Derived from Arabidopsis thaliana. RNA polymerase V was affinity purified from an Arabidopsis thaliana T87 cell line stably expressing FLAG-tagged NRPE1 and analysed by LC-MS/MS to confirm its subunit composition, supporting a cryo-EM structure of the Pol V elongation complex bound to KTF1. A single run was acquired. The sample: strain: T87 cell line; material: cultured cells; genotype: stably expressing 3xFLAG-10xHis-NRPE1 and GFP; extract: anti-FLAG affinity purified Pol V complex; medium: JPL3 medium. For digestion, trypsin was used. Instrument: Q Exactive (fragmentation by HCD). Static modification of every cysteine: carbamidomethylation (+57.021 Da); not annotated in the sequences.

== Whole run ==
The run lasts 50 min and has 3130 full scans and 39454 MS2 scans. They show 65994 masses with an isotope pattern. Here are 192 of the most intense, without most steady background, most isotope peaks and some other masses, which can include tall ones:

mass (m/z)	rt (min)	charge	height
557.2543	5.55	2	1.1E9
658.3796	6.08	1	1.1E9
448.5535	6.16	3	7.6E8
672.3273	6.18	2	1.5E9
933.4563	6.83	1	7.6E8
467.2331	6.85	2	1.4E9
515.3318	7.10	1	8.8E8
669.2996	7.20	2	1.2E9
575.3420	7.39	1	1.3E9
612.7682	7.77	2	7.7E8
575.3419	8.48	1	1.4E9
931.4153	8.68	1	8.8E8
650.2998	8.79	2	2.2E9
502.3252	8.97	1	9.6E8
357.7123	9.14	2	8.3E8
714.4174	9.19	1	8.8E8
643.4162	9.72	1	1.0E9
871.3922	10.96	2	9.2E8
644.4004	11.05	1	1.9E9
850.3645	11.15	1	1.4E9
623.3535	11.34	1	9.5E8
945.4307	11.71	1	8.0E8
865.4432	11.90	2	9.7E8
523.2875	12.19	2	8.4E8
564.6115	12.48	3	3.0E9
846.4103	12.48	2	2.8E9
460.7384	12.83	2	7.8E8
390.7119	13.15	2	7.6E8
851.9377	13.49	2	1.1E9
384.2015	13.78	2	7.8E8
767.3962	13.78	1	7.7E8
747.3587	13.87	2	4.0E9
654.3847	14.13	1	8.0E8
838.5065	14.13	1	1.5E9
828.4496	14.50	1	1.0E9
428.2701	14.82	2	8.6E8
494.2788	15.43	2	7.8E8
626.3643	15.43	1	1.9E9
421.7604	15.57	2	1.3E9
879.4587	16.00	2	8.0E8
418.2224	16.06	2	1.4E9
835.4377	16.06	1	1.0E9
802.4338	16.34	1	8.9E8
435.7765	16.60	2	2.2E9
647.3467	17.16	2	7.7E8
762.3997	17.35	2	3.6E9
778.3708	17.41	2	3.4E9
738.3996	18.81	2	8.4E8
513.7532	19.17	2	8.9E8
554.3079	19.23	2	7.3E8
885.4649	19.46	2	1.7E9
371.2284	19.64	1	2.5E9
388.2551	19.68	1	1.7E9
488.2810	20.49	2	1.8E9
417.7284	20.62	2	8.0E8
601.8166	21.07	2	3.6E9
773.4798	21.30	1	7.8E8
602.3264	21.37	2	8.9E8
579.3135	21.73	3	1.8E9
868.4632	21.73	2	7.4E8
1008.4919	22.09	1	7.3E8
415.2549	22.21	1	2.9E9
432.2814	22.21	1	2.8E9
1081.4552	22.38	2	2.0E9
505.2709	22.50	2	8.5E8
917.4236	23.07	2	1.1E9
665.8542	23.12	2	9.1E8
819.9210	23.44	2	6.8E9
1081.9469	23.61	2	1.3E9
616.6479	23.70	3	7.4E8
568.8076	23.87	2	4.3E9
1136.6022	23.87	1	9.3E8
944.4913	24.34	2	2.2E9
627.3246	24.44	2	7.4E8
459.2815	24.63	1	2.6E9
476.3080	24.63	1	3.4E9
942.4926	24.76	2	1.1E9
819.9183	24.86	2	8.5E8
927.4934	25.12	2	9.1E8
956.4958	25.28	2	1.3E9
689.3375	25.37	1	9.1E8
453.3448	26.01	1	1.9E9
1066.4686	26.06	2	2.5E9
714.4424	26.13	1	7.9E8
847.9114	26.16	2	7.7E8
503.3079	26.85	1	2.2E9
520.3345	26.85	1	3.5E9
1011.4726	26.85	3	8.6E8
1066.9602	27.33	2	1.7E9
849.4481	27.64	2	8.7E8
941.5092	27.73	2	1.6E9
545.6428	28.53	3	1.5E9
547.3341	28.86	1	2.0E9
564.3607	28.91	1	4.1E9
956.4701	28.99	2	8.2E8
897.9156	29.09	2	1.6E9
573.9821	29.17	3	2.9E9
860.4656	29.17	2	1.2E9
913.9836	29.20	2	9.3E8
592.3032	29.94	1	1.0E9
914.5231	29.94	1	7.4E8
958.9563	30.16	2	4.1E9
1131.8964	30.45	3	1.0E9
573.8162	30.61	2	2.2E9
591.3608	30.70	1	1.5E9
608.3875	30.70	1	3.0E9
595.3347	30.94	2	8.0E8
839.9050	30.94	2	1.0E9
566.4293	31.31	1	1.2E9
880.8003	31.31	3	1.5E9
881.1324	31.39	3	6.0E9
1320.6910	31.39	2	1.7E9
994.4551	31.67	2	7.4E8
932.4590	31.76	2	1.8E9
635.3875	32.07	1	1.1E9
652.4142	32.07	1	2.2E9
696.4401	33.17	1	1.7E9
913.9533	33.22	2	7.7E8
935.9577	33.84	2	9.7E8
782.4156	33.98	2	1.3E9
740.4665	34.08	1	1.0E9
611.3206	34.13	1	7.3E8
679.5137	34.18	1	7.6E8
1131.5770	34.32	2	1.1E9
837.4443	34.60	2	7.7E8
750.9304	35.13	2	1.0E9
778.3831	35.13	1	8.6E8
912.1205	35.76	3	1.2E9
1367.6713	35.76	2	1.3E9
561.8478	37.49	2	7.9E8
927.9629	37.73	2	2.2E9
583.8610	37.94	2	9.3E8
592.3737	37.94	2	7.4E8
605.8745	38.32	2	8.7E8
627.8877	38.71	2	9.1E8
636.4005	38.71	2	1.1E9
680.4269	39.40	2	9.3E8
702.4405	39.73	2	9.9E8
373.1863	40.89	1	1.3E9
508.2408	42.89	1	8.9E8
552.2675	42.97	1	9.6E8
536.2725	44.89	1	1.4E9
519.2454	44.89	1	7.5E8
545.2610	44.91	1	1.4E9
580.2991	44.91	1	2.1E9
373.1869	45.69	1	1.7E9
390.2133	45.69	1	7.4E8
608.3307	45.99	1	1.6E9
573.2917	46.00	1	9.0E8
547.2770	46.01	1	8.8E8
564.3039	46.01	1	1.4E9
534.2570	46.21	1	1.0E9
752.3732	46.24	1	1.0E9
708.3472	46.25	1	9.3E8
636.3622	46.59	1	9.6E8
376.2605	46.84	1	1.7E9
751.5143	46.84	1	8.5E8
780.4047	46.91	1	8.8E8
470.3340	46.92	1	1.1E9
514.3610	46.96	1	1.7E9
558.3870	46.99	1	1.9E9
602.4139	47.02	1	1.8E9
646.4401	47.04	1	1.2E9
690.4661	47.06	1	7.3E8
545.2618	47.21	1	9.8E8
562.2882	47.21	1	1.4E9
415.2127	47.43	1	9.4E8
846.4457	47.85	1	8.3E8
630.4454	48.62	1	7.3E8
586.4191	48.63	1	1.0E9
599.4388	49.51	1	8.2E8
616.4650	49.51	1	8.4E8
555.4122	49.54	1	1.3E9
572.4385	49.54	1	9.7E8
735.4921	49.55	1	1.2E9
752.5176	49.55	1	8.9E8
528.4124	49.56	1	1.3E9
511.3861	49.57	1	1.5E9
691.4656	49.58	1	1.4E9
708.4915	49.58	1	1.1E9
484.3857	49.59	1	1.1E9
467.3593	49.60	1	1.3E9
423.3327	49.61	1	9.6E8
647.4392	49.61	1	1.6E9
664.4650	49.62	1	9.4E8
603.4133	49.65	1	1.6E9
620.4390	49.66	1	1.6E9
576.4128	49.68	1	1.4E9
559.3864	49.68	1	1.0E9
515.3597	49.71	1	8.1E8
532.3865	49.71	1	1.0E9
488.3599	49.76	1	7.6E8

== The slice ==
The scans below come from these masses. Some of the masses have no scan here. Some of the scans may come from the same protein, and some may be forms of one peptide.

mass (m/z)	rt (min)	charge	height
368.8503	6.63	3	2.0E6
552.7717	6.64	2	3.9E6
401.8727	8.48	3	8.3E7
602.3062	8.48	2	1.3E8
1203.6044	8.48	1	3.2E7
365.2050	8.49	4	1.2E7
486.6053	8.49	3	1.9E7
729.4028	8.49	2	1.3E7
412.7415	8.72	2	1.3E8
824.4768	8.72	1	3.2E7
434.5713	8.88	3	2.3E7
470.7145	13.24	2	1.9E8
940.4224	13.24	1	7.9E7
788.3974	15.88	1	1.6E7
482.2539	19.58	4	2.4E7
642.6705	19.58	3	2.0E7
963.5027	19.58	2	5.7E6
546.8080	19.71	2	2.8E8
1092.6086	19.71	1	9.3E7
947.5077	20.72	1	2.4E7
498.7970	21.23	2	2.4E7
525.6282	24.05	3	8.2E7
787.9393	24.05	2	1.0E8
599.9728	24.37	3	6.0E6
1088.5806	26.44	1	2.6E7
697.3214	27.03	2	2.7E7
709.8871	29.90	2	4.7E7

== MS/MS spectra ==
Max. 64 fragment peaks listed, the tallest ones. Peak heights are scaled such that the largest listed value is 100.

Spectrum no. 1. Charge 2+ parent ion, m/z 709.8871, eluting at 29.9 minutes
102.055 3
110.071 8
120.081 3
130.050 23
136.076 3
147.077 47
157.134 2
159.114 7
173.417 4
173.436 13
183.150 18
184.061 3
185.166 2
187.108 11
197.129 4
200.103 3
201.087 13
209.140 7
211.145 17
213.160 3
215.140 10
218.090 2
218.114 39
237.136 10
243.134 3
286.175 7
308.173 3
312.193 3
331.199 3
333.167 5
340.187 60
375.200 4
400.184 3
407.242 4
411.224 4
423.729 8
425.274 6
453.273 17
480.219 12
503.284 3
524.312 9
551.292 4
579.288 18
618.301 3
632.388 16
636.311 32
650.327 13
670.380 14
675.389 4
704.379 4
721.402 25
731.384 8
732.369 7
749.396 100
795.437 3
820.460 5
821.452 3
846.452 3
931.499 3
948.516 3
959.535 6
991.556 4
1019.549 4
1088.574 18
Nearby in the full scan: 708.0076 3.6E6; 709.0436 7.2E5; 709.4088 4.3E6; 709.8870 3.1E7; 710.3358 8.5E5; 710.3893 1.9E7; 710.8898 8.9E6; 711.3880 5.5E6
Possible peptides:
  HVNEVGIPIEIAQ, probability 0.99
Source protein: DNA-directed RNA polymerase V subunit 1 (NRPE1, Q5D869)
Assignments: 102.06 (immonium E) | 110.07 (immonium H) | 130.05 (y1-NH3) | 147.08 (y1) | 183.15 (int IP-CO) | 200.10 (y2-H2O) | 201.09 (y2-NH3) | 209.14 (a2) | 211.15 (int IP) | 215.14 (int IE-CO) | 218.11 (y2) | 237.14 (b2) | 243.13 (int IE) | 331.20 (y3) | 333.17 (b3-H2O) | 340.19 (int PIE) | 375.20 (b7++) | 400.18 (int NEVG) | 423.73 (b8++) | 453.27 (int IPIE) | 480.22 (b4) | 524.31 (int PIEIA) | 551.29 (a5) | 579.29 (b5) | 618.30 (b6-H2O) | 636.31 (b6) | 670.38 (y6) | 721.40 (a7) | 731.38 (b7-H2O) | 732.37 (b7-NH3) | 749.40 (b7) | 846.45 (b8) | 959.54 (b9) | 1088.57 (b10)

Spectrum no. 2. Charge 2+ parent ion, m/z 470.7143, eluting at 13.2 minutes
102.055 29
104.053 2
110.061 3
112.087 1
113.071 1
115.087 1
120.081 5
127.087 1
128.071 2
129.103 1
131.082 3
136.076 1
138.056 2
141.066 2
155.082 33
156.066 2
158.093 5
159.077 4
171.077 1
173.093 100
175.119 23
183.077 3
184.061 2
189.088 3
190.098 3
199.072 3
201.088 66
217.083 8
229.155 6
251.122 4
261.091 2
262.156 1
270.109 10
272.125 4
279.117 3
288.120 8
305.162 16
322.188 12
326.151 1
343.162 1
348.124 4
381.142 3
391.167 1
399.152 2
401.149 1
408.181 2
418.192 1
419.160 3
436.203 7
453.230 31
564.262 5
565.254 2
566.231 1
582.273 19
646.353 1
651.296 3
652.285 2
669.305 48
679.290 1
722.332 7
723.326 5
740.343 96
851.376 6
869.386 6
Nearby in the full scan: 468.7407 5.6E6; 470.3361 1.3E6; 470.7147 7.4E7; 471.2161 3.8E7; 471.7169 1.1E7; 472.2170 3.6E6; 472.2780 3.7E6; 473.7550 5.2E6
Possible peptides:
  AEASEMFR, probability 0.99
Source protein: DNA-directed RNA polymerase V subunit 1 (NRPE1, Q5D869)
Assignments: 102.06 (immonium E) | 104.05 (immonium M) | 112.09 (immonium R-NH3) | 120.08 (immonium F) | 131.08 (int AS-CO) | 141.07 (int AS-H2O) | 158.09 (y1-NH3) | 159.08 (int AS) | 173.09 (a2) | 175.12 (y1) | 183.08 (b2-H2O) | 189.09 (int SE-CO) | 199.07 (int SE-H2O) | 201.09 (b2) | 217.08 (int SE) | 251.12 (int MF-CO) | 261.09 (int EM) | 270.11 (int EAS-H2O) | 272.13 (b3) | 279.12 (int MF) | 288.12 (int EAS) | 305.16 (y2-NH3) | 322.19 (y2) | 326.15 (y5-H2O++) | 348.12 (int SEM) | 419.16 (int ASEM) | 436.20 (y3-NH3) | 453.23 (y3) | 564.26 (y4-H2O) | 582.27 (y4) | 651.30 (y5-H2O) | 652.29 (y5-NH3) | 669.31 (y5) | 722.33 (y6-H2O) | 740.34 (y6) | 851.38 (y7-H2O) | 869.39 (y7)

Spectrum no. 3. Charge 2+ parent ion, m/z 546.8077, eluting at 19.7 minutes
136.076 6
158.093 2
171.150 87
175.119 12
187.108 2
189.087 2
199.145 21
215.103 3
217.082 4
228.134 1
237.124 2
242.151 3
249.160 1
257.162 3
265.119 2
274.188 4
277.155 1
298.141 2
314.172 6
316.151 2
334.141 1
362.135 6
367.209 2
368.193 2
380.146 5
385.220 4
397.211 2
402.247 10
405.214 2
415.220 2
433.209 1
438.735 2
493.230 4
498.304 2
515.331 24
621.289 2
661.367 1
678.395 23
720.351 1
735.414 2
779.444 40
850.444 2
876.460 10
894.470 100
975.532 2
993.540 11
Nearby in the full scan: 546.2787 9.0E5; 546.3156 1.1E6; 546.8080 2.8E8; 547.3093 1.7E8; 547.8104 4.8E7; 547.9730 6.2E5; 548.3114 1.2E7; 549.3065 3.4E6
Possible peptides:
  VVDTYLQVR, probability 0.99
Source protein: DNA-directed RNA polymerase V subunit 1 (NRPE1, Q5D869)
Assignments: 136.08 (immonium Y) | 158.09 (y1-NH3) | 171.15 (a2) | 175.12 (y1) | 187.11 (int VD-CO) | 189.09 (int DT-CO) | 199.15 (b2) | 215.10 (int VD) | 217.08 (int DT) | 228.13 (int QV) | 237.12 (int TY-CO) | 242.15 (int LQ) | 249.16 (int YL-CO) | 257.16 (y2-NH3) | 265.12 (int TY) | 274.19 (y2) | 277.16 (int YL) | 298.14 (int VDT-H2O) | 314.17 (b3) | 316.15 (int VDT) | 362.14 (int DTY-H2O) | 380.15 (int DTY) | 385.22 (y3-NH3) | 397.21 (b4-H2O) | 402.25 (y3) | 405.21 (int YLQ) | 415.22 (b4) | 438.74 (y7-H2O++) | 493.23 (int DTYL) | 498.30 (y4-NH3) | 515.33 (y4) | 661.37 (y5-NH3) | 678.40 (y5) | 779.44 (y6) | 876.46 (y7-H2O) | 894.47 (y7) | 975.53 (y8-H2O) | 993.54 (y8)

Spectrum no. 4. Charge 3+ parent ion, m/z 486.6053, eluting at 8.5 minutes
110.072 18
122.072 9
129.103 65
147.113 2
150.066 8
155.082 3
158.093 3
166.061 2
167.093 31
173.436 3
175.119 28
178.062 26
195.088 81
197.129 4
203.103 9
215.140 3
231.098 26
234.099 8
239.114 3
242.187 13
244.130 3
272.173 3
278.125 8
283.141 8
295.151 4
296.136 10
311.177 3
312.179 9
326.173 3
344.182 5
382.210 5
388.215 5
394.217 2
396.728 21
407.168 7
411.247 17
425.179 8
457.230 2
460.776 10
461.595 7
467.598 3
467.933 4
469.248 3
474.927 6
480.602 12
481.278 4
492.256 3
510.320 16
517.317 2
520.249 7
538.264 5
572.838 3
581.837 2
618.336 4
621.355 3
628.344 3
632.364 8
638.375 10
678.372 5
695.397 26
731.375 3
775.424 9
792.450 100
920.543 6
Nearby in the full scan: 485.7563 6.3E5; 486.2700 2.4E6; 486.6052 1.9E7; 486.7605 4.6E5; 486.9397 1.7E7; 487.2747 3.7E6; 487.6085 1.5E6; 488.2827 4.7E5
Possible peptides:
  GHTELKPGQVVHR, probability 0.99
Source protein: DNA-directed RNA polymerase V subunit 1 (NRPE1, Q5D869)
Assignments: 110.07 (immonium H) | 155.08 (int PG) | 158.09 (y1-NH3) | 167.09 (a2) | 175.12 (y1) | 195.09 (b2) | 203.10 (int TE-CO) | 231.10 (int TE) | 239.11 (int HT) | 242.19 (int LK) | 278.13 (b3-H2O) | 283.14 (int PGQ) | 295.15 (y2-NH3) | 296.14 (b3) | 311.18 (y5-NH3++) | 312.18 (y2) | 326.17 (int TEL-H2O) | 344.18 (int TEL) | 382.21 (b7++) | 388.22 (y7-NH3++) | 394.22 (y3-NH3) | 396.73 (y7++) | 407.17 (b4-H2O) | 411.25 (y3) | 425.18 (b4) | 460.78 (y8++) | 467.60 (y12+++) | 467.93 (y12+++ M+1) | 480.60 (precursor-H2O+++) | 481.28 (int PGQVV) | 510.32 (y4) | 517.32 (y9++) | 520.25 (b5-H2O) | 538.26 (b5) | 572.84 (y10-H2O++) | 581.84 (y10++) | 618.34 (int PGQVVH) | 632.36 (y11++) | 638.38 (y5) | 678.37 (y6-NH3) | 695.40 (y6) | 775.42 (y7-NH3) | 792.45 (y7) | 920.54 (y8)

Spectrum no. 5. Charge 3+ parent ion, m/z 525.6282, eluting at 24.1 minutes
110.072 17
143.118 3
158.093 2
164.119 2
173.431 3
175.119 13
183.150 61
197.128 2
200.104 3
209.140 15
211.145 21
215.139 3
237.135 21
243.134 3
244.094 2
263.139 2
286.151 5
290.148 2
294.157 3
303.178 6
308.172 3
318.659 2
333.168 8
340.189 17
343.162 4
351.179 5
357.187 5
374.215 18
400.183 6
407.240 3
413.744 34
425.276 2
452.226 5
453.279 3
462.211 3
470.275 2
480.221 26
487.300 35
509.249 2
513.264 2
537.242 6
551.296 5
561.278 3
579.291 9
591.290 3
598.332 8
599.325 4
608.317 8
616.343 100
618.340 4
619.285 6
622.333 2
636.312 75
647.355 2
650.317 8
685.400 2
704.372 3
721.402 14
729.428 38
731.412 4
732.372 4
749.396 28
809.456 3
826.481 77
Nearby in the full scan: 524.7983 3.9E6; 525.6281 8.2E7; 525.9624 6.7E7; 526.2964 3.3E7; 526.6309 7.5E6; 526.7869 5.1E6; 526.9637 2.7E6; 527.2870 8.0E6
Against scan 1, this peptide measures about 156.10 Da heavier. The peaks in common include scan 1's b2, b4, b5, b6 and b7. Moved by the same mass: that scan's y1 to 303.18 (y2 here), y2 to 374.22 (y3 here), y3 to 487.30 (y4 here), y6 to 826.48 (y7 here).
Possible peptides:
  HVNEVGIPIEIAQR, probability 0.99
Source protein: DNA-directed RNA polymerase V subunit 1 (NRPE1, Q5D869)
Assignments: 110.07 (immonium H) | 158.09 (y1-NH3) | 175.12 (y1) | 183.15 (int IP-CO) | 200.10 (int AQ) | 209.14 (a2) | 211.15 (int IP) | 215.14 (int IE-CO) | 237.14 (b2) | 243.13 (int IE) | 244.09 (int NE) | 286.15 (y2-NH3) | 290.15 (b5++) | 303.18 (y2) | 318.66 (b6++) | 333.17 (b3-H2O) | 340.19 (int PIE) | 343.16 (int VNE) | 351.18 (b3) | 357.19 (y3-NH3) | 374.22 (y3) | 400.18 (int NEVG) | 413.74 (y7++) | 452.23 (a4) | 462.21 (b4-H2O) | 470.28 (y4-NH3) | 480.22 (b4) | 487.30 (y4) | 551.30 (a5) | 561.28 (b5-H2O) | 579.29 (b5) | 598.33 (y5-H2O) | 608.32 (a6) | 616.34 (y5) | 619.29 (b6-NH3) | 636.31 (b6) | 721.40 (a7) | 729.43 (y6) | 732.37 (b7-NH3) | 749.40 (b7) | 809.46 (y7-NH3) | 826.48 (y7)

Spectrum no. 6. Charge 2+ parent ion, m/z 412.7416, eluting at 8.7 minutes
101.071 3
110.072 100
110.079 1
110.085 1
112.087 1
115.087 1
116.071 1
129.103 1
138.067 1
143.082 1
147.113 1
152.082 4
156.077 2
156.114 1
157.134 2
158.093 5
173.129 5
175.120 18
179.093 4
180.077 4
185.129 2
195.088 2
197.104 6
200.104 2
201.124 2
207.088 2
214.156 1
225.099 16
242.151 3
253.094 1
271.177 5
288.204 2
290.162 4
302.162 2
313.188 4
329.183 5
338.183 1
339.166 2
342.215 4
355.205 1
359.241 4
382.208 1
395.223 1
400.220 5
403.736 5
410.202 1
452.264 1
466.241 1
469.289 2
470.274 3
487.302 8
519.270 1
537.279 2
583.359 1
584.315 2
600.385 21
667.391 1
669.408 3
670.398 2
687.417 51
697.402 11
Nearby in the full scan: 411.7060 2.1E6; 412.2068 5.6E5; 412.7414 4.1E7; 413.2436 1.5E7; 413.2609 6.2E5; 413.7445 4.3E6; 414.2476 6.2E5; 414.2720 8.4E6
Possible peptides:
  HSLQALR, probability 0.99
Source protein: DNA-directed RNA polymerase V subunit 1 (NRPE1, Q5D869)
Assignments: 101.07 (immonium Q) | 110.07 (immonium H) | 112.09 (immonium R-NH3) | 157.13 (int AL-CO) | 158.09 (y1-NH3) | 173.13 (int SL-CO) | 175.12 (y1) | 185.13 (int AL) | 197.10 (a2) | 200.10 (int QA) | 201.12 (int SL) | 207.09 (b2-H2O) | 214.16 (int LQ-CO) | 225.10 (b2) | 242.15 (int LQ) | 271.18 (y2-NH3) | 288.20 (y2) | 313.19 (int LQA) | 329.18 (int SLQ) | 338.18 (b3) | 342.22 (y3-NH3) | 359.24 (y3) | 400.22 (int SLQA) | 403.74 (precursor-H2O++) | 466.24 (b4) | 469.29 (y4-H2O) | 470.27 (y4-NH3) | 487.30 (y4) | 519.27 (b5-H2O) | 537.28 (b5) | 583.36 (y5-NH3) | 600.39 (y5) | 669.41 (y6-H2O) | 687.42 (y6)

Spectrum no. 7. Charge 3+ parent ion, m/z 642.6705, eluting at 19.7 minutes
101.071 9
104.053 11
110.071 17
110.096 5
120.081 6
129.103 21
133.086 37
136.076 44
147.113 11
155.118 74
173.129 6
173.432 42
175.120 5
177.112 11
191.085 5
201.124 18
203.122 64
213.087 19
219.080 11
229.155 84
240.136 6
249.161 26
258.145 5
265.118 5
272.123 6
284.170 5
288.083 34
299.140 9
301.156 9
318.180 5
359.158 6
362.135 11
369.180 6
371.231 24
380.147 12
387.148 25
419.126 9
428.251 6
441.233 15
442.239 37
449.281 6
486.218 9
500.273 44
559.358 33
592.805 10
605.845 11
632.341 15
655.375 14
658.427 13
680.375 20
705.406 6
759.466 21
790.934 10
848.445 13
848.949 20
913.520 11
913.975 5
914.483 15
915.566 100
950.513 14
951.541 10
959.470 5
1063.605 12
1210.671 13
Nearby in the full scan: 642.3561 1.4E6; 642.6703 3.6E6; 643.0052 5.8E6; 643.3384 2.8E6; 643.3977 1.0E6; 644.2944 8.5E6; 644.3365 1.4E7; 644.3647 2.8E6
Possible peptides:
  VMDGDVVFINRPPTTHK, probability 0.99
Source protein: DNA-directed RNA polymerase V subunit 1 (NRPE1, Q5D869)
Assignments: 104.05 (immonium M) | 110.07 (immonium H) | 120.08 (immonium F) | 129.10 (y1-H2O) | 147.11 (y1) | 203.12 (a2) | 284.17 (y2) | 605.85 (y10++) | 655.38 (y11++) | 680.38 (y6) | 790.93 (y14++) | 848.45 (y15++) | 848.95 (y15++ M+1) | 913.98 (y16++) | 950.51 (y8) | 1063.61 (y9) | 1210.67 (y10)

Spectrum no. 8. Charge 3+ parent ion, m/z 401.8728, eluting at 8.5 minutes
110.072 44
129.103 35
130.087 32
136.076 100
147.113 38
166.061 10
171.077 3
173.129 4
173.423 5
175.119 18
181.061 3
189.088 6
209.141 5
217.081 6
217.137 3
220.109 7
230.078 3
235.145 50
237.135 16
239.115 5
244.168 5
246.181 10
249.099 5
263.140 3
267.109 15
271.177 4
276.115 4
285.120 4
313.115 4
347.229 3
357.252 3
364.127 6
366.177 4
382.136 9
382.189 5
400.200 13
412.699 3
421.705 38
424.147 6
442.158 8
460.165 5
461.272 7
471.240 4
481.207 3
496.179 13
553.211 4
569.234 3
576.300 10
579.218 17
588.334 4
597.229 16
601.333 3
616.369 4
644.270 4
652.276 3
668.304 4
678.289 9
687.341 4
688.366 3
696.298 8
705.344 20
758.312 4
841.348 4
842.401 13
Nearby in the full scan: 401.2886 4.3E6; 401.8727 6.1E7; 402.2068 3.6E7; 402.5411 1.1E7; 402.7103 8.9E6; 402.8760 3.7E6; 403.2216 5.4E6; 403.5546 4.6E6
Possible peptides:
  VYVHEDNTVK, probability 0.99
Source protein: DNA-directed RNA polymerase V subunit 1 (NRPE1, Q5D869)
Assignments: 110.07 (immonium H) | 129.10 (y1-H2O) | 130.09 (y1-NH3) | 136.08 (immonium Y) | 147.11 (y1) | 209.14 (int VH-CO) | 230.08 (int DN) | 235.15 (a2) | 237.14 (int VH) | 239.12 (int HE-CO) | 246.18 (y2) | 249.10 (int HE-H2O) | 263.14 (b2) | 267.11 (int HE) | 347.23 (y3) | 364.13 (int HED-H2O) | 366.18 (int VHE) | 382.14 (int HED) | 400.20 (int YVH) | 412.70 (y7-H2O++) | 421.71 (y7++) | 460.17 (int EDNT) | 461.27 (y4) | 471.24 (y8++) | 481.21 (int VHED) | 496.18 (int HEDN) | 576.30 (y5) | 705.34 (y6) | 842.40 (y7)

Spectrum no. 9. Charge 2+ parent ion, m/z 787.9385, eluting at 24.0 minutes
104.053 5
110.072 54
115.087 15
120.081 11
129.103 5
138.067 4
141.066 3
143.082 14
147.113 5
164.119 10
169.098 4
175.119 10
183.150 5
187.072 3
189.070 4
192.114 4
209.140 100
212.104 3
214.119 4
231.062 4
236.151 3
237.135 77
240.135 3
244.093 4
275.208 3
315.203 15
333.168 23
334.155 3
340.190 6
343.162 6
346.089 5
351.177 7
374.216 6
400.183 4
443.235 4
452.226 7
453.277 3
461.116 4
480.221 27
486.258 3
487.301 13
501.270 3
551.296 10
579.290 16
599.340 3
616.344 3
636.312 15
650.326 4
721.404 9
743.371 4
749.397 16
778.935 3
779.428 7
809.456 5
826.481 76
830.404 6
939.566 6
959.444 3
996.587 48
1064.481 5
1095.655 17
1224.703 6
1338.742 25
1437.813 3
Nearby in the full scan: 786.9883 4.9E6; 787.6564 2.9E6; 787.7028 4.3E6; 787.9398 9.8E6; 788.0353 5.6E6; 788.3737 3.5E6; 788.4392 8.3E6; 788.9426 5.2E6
The same neutral mass as scan 5, at another charge and at about the same time. Shared peaks include that scan's b5, b6, b7, y1, y3, y4, y5 and y7.
Possible peptides:
  HVNEVGIPIEIAQR, probability 0.99
Source protein: DNA-directed RNA polymerase V subunit 1 (NRPE1, Q5D869)
Assignments: 110.07 (immonium H) | 175.12 (y1) | 209.14 (a2) | 214.12 (int VN) | 237.14 (b2) | 244.09 (int NE) | 333.17 (b3-H2O) | 334.16 (b3-NH3) | 340.19 (int PIE) | 343.16 (int VNE) | 351.18 (b3) | 374.22 (y3) | 400.18 (int NEVG) | 452.23 (a4) | 480.22 (b4) | 487.30 (y4) | 551.30 (a5) | 579.29 (b5) | 616.34 (y5) | 636.31 (b6) | 721.40 (a7) | 749.40 (b7) | 778.94 (precursor-H2O++) | 779.43 (precursor-NH3++) | 809.46 (y7-NH3) | 826.48 (y7) | 939.57 (y8) | 996.59 (y9) | 1095.66 (y10) | 1224.70 (y11) | 1338.74 (y12) | 1437.81 (y13)

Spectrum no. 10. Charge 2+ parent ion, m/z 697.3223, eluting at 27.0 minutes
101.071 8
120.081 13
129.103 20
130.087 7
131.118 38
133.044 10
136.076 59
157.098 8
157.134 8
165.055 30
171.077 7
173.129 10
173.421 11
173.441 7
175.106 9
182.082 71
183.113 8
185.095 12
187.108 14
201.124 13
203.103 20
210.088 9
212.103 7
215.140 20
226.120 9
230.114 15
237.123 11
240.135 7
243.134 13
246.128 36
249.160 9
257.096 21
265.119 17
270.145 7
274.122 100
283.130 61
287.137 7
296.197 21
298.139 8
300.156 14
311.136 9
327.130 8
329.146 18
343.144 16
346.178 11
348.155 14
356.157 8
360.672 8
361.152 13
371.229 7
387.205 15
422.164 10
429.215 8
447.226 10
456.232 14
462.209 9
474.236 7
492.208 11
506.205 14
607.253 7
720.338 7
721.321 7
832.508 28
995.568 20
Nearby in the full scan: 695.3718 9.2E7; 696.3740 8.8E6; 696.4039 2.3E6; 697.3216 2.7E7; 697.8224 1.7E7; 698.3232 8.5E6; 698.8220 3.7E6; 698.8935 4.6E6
Possible peptides:
  LCLSYTQGSTTY, probability 0.85
Source protein: DNA-directed RNA polymerase V subunit 1 (NRPE1, Q5D869)
Assignments: 101.07 (immonium Q) | 133.04 (immonium C(cam)) | 136.08 (immonium Y) | 182.08 (y1) | 246.13 (a2) | 265.12 (y2-H2O) | 274.12 (b2) | 283.13 (y2) | 287.14 (int TQG) | 343.14 (int CLS-H2O) | 361.15 (int CLS) | 387.21 (b3) | 456.23 (b4-H2O) | 474.24 (b4) | 720.34 (b6-H2O)

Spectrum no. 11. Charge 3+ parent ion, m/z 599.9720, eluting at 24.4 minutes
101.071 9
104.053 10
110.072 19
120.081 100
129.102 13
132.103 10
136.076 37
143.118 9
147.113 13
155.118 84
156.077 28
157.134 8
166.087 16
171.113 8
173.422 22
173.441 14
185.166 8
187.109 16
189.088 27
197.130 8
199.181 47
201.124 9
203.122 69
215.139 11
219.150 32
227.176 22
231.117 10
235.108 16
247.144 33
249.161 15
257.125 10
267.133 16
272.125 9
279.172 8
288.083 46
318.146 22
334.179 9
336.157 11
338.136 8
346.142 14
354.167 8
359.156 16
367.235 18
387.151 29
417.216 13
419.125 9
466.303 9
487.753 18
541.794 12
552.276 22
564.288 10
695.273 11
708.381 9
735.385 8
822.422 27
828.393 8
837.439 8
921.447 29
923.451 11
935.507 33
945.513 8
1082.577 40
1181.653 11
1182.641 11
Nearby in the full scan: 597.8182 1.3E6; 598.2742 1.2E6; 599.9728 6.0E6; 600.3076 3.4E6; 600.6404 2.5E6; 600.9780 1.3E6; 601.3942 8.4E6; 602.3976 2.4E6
Relative to scan 7, the neutral mass is about 128.10 Da lighter. Shifted by that mass: that scan's y2 to 156.08 (y1 here), y6 to 552.28 (y5 here), y8 to 822.42 (y7 here), y9 to 935.51 (y8 here), y10 to 1082.58 (y9 here).
Possible peptides:
  VMDGDVVFINRPPTTH, probability 0.99
Source protein: DNA-directed RNA polymerase V subunit 1 (NRPE1, Q5D869)
Assignments: 104.05 (immonium M) | 110.07 (immonium H) | 120.08 (immonium F) | 156.08 (y1) | 203.12 (a2) | 231.12 (b2) | 257.13 (y2) | 272.13 (int GDV) | 288.08 (int DGD) | 318.15 (a3) | 346.14 (b3) | 387.15 (int DGDV) | 419.13 (int MDGD) | 541.79 (y9++) | 552.28 (y5) | 708.38 (y6) | 822.42 (y7) | 935.51 (y8) | 1082.58 (y9) | 1181.65 (y10)

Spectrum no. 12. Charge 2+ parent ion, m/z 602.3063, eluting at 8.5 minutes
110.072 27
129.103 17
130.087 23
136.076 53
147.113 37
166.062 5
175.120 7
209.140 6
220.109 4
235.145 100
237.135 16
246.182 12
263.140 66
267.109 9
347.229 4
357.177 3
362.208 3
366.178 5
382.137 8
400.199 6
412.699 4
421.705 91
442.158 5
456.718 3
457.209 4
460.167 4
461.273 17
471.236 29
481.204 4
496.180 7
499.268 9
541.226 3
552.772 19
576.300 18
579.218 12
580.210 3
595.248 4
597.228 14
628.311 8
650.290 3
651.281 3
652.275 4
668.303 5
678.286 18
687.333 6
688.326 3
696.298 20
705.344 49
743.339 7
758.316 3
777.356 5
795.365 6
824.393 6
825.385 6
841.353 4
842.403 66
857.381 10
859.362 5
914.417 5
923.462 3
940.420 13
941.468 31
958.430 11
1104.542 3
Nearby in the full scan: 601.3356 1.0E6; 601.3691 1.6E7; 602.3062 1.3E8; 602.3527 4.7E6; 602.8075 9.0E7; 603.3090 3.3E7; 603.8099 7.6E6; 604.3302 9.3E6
Same neutral mass as scan 8, in a different charge state and at about the same time. Recurring here: that scan's y2, y3, y4, y5, y6, y7, y7++ and y8++.
Possible peptides:
  VYVHEDNTVK, probability 0.99
Source protein: DNA-directed RNA polymerase V subunit 1 (NRPE1, Q5D869)
Assignments: 110.07 (immonium H) | 129.10 (y1-H2O) | 130.09 (y1-NH3) | 136.08 (immonium Y) | 147.11 (y1) | 209.14 (int VH-CO) | 235.15 (a2) | 237.14 (int VH) | 246.18 (y2) | 263.14 (b2) | 267.11 (int HE) | 347.23 (y3) | 362.21 (b3) | 366.18 (int VHE) | 382.14 (int HED) | 400.20 (int YVH) | 412.70 (y7-H2O++) | 421.71 (y7++) | 460.17 (int EDNT) | 461.27 (y4) | 471.24 (y8++) | 481.20 (int VHED) | 496.18 (int HEDN) | 499.27 (b4) | 552.77 (y9++) | 576.30 (y5) | 628.31 (b5) | 687.33 (y6-H2O) | 705.34 (y6) | 743.34 (b6) | 824.39 (y7-H2O) | 842.40 (y7) | 857.38 (b7) | 923.46 (y8-H2O) | 940.42 (b8-H2O) | 941.47 (y8) | 958.43 (b8) | 1104.54 (y9)

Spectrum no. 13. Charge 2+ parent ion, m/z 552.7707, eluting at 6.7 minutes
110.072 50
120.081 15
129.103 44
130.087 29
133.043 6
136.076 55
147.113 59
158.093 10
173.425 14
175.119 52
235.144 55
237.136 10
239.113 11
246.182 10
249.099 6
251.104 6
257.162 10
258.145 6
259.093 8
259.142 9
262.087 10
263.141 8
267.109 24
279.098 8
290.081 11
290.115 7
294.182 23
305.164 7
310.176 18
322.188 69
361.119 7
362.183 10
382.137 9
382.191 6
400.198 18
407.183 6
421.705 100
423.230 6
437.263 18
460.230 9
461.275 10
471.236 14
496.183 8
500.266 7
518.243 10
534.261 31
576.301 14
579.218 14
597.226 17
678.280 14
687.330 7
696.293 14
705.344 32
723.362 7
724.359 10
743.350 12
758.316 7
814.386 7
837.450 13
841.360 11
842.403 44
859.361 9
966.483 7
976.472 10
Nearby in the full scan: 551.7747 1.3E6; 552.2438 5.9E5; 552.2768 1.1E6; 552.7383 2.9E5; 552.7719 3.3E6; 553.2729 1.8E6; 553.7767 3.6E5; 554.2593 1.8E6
Against scan 8, this peptide measures about 99.07 Da lighter. The peaks in common include scan 8's y1, y2, y4, y5, y6, y7, y7++ and y8++.
Possible peptides:
  YVHEDNTVK, probability 0.99
Source protein: DNA-directed RNA polymerase V subunit 1 (NRPE1, Q5D869)
Assignments: 110.07 (immonium H) | 129.10 (y1-H2O) | 130.09 (y1-NH3) | 136.08 (immonium Y) | 147.11 (y1) | 235.14 (a2) | 237.14 (int VH) | 239.11 (int HE-CO) | 246.18 (y2) | 249.10 (int HE-H2O) | 263.14 (b2) | 267.11 (int HE) | 382.14 (int HED) | 382.19 (b3-H2O) | 400.20 (b3) | 421.71 (y7++) | 461.28 (y4) | 471.24 (y8++) | 496.18 (int HEDN) | 576.30 (y5) | 687.33 (y6-H2O) | 705.34 (y6) | 758.32 (b6) | 842.40 (y7) | 859.36 (b7)

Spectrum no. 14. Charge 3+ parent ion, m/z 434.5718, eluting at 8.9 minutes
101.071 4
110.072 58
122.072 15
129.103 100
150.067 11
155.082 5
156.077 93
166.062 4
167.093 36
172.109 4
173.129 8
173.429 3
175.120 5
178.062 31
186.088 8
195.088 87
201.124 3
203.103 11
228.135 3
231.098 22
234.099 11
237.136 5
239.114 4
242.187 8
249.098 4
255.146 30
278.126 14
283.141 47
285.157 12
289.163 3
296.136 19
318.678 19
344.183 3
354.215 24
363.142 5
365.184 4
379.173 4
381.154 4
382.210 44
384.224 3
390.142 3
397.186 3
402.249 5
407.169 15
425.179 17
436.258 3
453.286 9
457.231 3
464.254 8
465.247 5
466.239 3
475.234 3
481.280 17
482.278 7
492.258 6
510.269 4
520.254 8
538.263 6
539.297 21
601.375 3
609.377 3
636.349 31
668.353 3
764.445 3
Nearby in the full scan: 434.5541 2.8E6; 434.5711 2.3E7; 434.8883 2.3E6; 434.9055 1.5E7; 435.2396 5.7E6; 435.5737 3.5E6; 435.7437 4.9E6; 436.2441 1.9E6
Against scan 4, the neutral mass is about 156.10 Da lighter. The peaks in common include scan 4's b2, b3, b4, b5 and b7++. Shifted by that mass: scan 4's y2 to 156.08 (y1 here), y3 to 255.15 (y2 here), y4 to 354.22 (y3 here), y5 to 482.28 (y4 here), y6 to 539.30 (y5 here).
Possible peptides:
  GHTELKPGQVVH, probability 0.99
Source protein: DNA-directed RNA polymerase V subunit 1 (NRPE1, Q5D869)
Assignments: 101.07 (immonium Q) | 110.07 (immonium H) | 155.08 (int PG) | 156.08 (y1) | 167.09 (a2) | 186.09 (int GQ) | 195.09 (b2) | 203.10 (int TE-CO) | 228.14 (int QV) | 231.10 (int TE) | 237.14 (y2-H2O) | 239.11 (int HT) | 242.19 (int LK) | 255.15 (y2) | 278.13 (b3-H2O) | 283.14 (int PGQ) | 285.16 (int GQV) | 296.14 (b3) | 318.68 (y6++) | 344.18 (int TEL) | 354.22 (y3) | 382.21 (b7++) | 384.22 (int GQVV) | 397.19 (a4) | 407.17 (b4-H2O) | 425.18 (b4) | 465.25 (y4-NH3) | 466.24 (b9-NH3++) | 481.28 (int PGQVV) | 482.28 (y4) | 510.27 (a5) | 520.25 (b5-H2O) | 538.26 (b5) | 539.30 (y5) | 636.35 (y6) | 764.45 (y7)

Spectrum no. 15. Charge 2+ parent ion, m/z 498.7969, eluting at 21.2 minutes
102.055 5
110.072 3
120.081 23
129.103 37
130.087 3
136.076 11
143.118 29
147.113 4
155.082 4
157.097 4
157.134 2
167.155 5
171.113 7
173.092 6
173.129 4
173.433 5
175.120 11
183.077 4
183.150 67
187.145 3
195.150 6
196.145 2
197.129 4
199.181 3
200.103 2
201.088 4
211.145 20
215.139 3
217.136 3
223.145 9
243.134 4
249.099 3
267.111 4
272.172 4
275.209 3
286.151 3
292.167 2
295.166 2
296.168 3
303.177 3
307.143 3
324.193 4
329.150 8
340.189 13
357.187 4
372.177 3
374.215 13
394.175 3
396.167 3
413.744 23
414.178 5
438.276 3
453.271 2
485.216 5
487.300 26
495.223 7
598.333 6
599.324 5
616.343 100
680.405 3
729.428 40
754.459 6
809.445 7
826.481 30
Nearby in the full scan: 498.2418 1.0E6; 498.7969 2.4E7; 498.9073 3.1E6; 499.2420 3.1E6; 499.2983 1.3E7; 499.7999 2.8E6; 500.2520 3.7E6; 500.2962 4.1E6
Relative to scan 9, this peptide measures about 578.28 Da lighter. Recurring here: that scan's y1, y3, y4, y5 and y7. Shifted by that mass: scan 9's b7 to 171.11 (b2 here).
Possible peptides:
  GIPIEIAQR, probability 0.99
Source protein: DNA-directed RNA polymerase V subunit 1 (NRPE1, Q5D869)
Assignments: 102.06 (immonium E) | 143.12 (a2) | 171.11 (b2) | 175.12 (y1) | 183.15 (int IP-CO) | 200.10 (int AQ) | 211.15 (int IP) | 215.14 (int IE-CO) | 243.13 (int IE) | 286.15 (y2-NH3) | 303.18 (y2) | 340.19 (int PIE) | 357.19 (y3-NH3) | 374.22 (y3) | 413.74 (y7++) | 453.27 (int IPIE) | 487.30 (y4) | 598.33 (y5-H2O) | 616.34 (y5) | 729.43 (y6) | 826.48 (y7)

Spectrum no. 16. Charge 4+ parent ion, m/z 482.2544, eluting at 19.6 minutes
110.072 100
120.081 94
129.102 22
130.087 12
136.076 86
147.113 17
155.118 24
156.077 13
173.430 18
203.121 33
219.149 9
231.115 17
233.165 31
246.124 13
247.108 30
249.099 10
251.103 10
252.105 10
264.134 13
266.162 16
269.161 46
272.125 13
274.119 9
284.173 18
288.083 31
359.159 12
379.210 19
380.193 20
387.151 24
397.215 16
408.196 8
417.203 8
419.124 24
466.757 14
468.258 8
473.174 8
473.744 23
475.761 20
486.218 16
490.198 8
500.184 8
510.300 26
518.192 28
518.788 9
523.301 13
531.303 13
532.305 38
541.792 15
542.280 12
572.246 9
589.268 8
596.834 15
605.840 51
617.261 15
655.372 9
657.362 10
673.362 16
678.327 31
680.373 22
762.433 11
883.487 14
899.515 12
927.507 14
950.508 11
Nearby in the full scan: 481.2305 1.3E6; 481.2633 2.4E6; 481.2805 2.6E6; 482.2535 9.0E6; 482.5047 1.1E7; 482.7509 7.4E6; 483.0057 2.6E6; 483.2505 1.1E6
The same neutral mass as scan 7, in a different charge state and at about the same time. The peaks in common include that scan's y1, y2, y6, y8, y10++ and y11++.
Possible peptides:
  VMDGDVVFINRPPTTHK, probability 0.99
Source protein: DNA-directed RNA polymerase V subunit 1 (NRPE1, Q5D869)
Assignments: 110.07 (immonium H) | 120.08 (immonium F) | 129.10 (y1-H2O) | 130.09 (y1-NH3) | 147.11 (y1) | 203.12 (a2) | 231.12 (b2) | 266.16 (y2-H2O) | 272.13 (int GDV) | 284.17 (y2) | 288.08 (int DGD) | 387.15 (int DGDV) | 419.12 (int MDGD) | 466.76 (y8-H2O++) | 468.26 (y4-H2O) | 475.76 (y8++) | 490.20 (a5) | 500.18 (b5-H2O) | 518.19 (b5) | 523.30 (y9-H2O++) | 531.30 (int FINR) | 532.31 (y9++) | 589.27 (a6) | 596.83 (y10-H2O++) | 605.84 (y10++) | 617.26 (b6) | 655.37 (y11++) | 680.37 (y6) | 950.51 (y8)

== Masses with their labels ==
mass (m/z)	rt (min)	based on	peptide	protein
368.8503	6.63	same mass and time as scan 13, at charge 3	YVHEDNTVK	NRPE1
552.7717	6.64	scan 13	YVHEDNTVK	NRPE1
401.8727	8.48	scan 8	VYVHEDNTVK	NRPE1
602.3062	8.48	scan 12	VYVHEDNTVK	NRPE1
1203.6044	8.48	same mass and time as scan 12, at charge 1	VYVHEDNTVK	NRPE1
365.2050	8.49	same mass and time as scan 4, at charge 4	GHTELKPGQVVHR	NRPE1
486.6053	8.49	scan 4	GHTELKPGQVVHR	NRPE1
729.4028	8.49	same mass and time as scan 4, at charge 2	GHTELKPGQVVHR	NRPE1
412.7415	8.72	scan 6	HSLQALR	NRPE1
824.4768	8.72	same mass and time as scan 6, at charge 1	HSLQALR	NRPE1
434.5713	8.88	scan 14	GHTELKPGQVVH	NRPE1
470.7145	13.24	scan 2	AEASEMFR	NRPE1
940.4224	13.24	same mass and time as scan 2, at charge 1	AEASEMFR	NRPE1
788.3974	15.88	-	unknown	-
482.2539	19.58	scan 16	VMDGDVVFINRPPTTHK	NRPE1
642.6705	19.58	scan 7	VMDGDVVFINRPPTTHK	NRPE1
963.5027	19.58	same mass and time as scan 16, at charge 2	VMDGDVVFINRPPTTHK	NRPE1
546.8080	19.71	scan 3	VVDTYLQVR	NRPE1
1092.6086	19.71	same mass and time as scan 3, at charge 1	VVDTYLQVR	NRPE1
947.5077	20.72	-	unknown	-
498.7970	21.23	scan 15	GIPIEIAQR	NRPE1
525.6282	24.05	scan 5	HVNEVGIPIEIAQR	NRPE1
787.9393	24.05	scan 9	HVNEVGIPIEIAQR	NRPE1
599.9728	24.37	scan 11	VMDGDVVFINRPPTTH	NRPE1
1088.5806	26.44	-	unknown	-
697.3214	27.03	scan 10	LCLSYTQGSTTY	NRPE1
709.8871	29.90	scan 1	HVNEVGIPIEIAQ	NRPE1

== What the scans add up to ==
- Scans 1, 2, 3, 4, 5, 6, 7, 8, 9, 10, 11, 12, 13, 14, 15 and 16: 13 peptides of DNA-directed RNA polymerase V subunit 1 (NRPE1, Q5D869). These scans cover residues 264-280, 335-348, 371-382, 390-402 and 404-437 of its 1976 residues.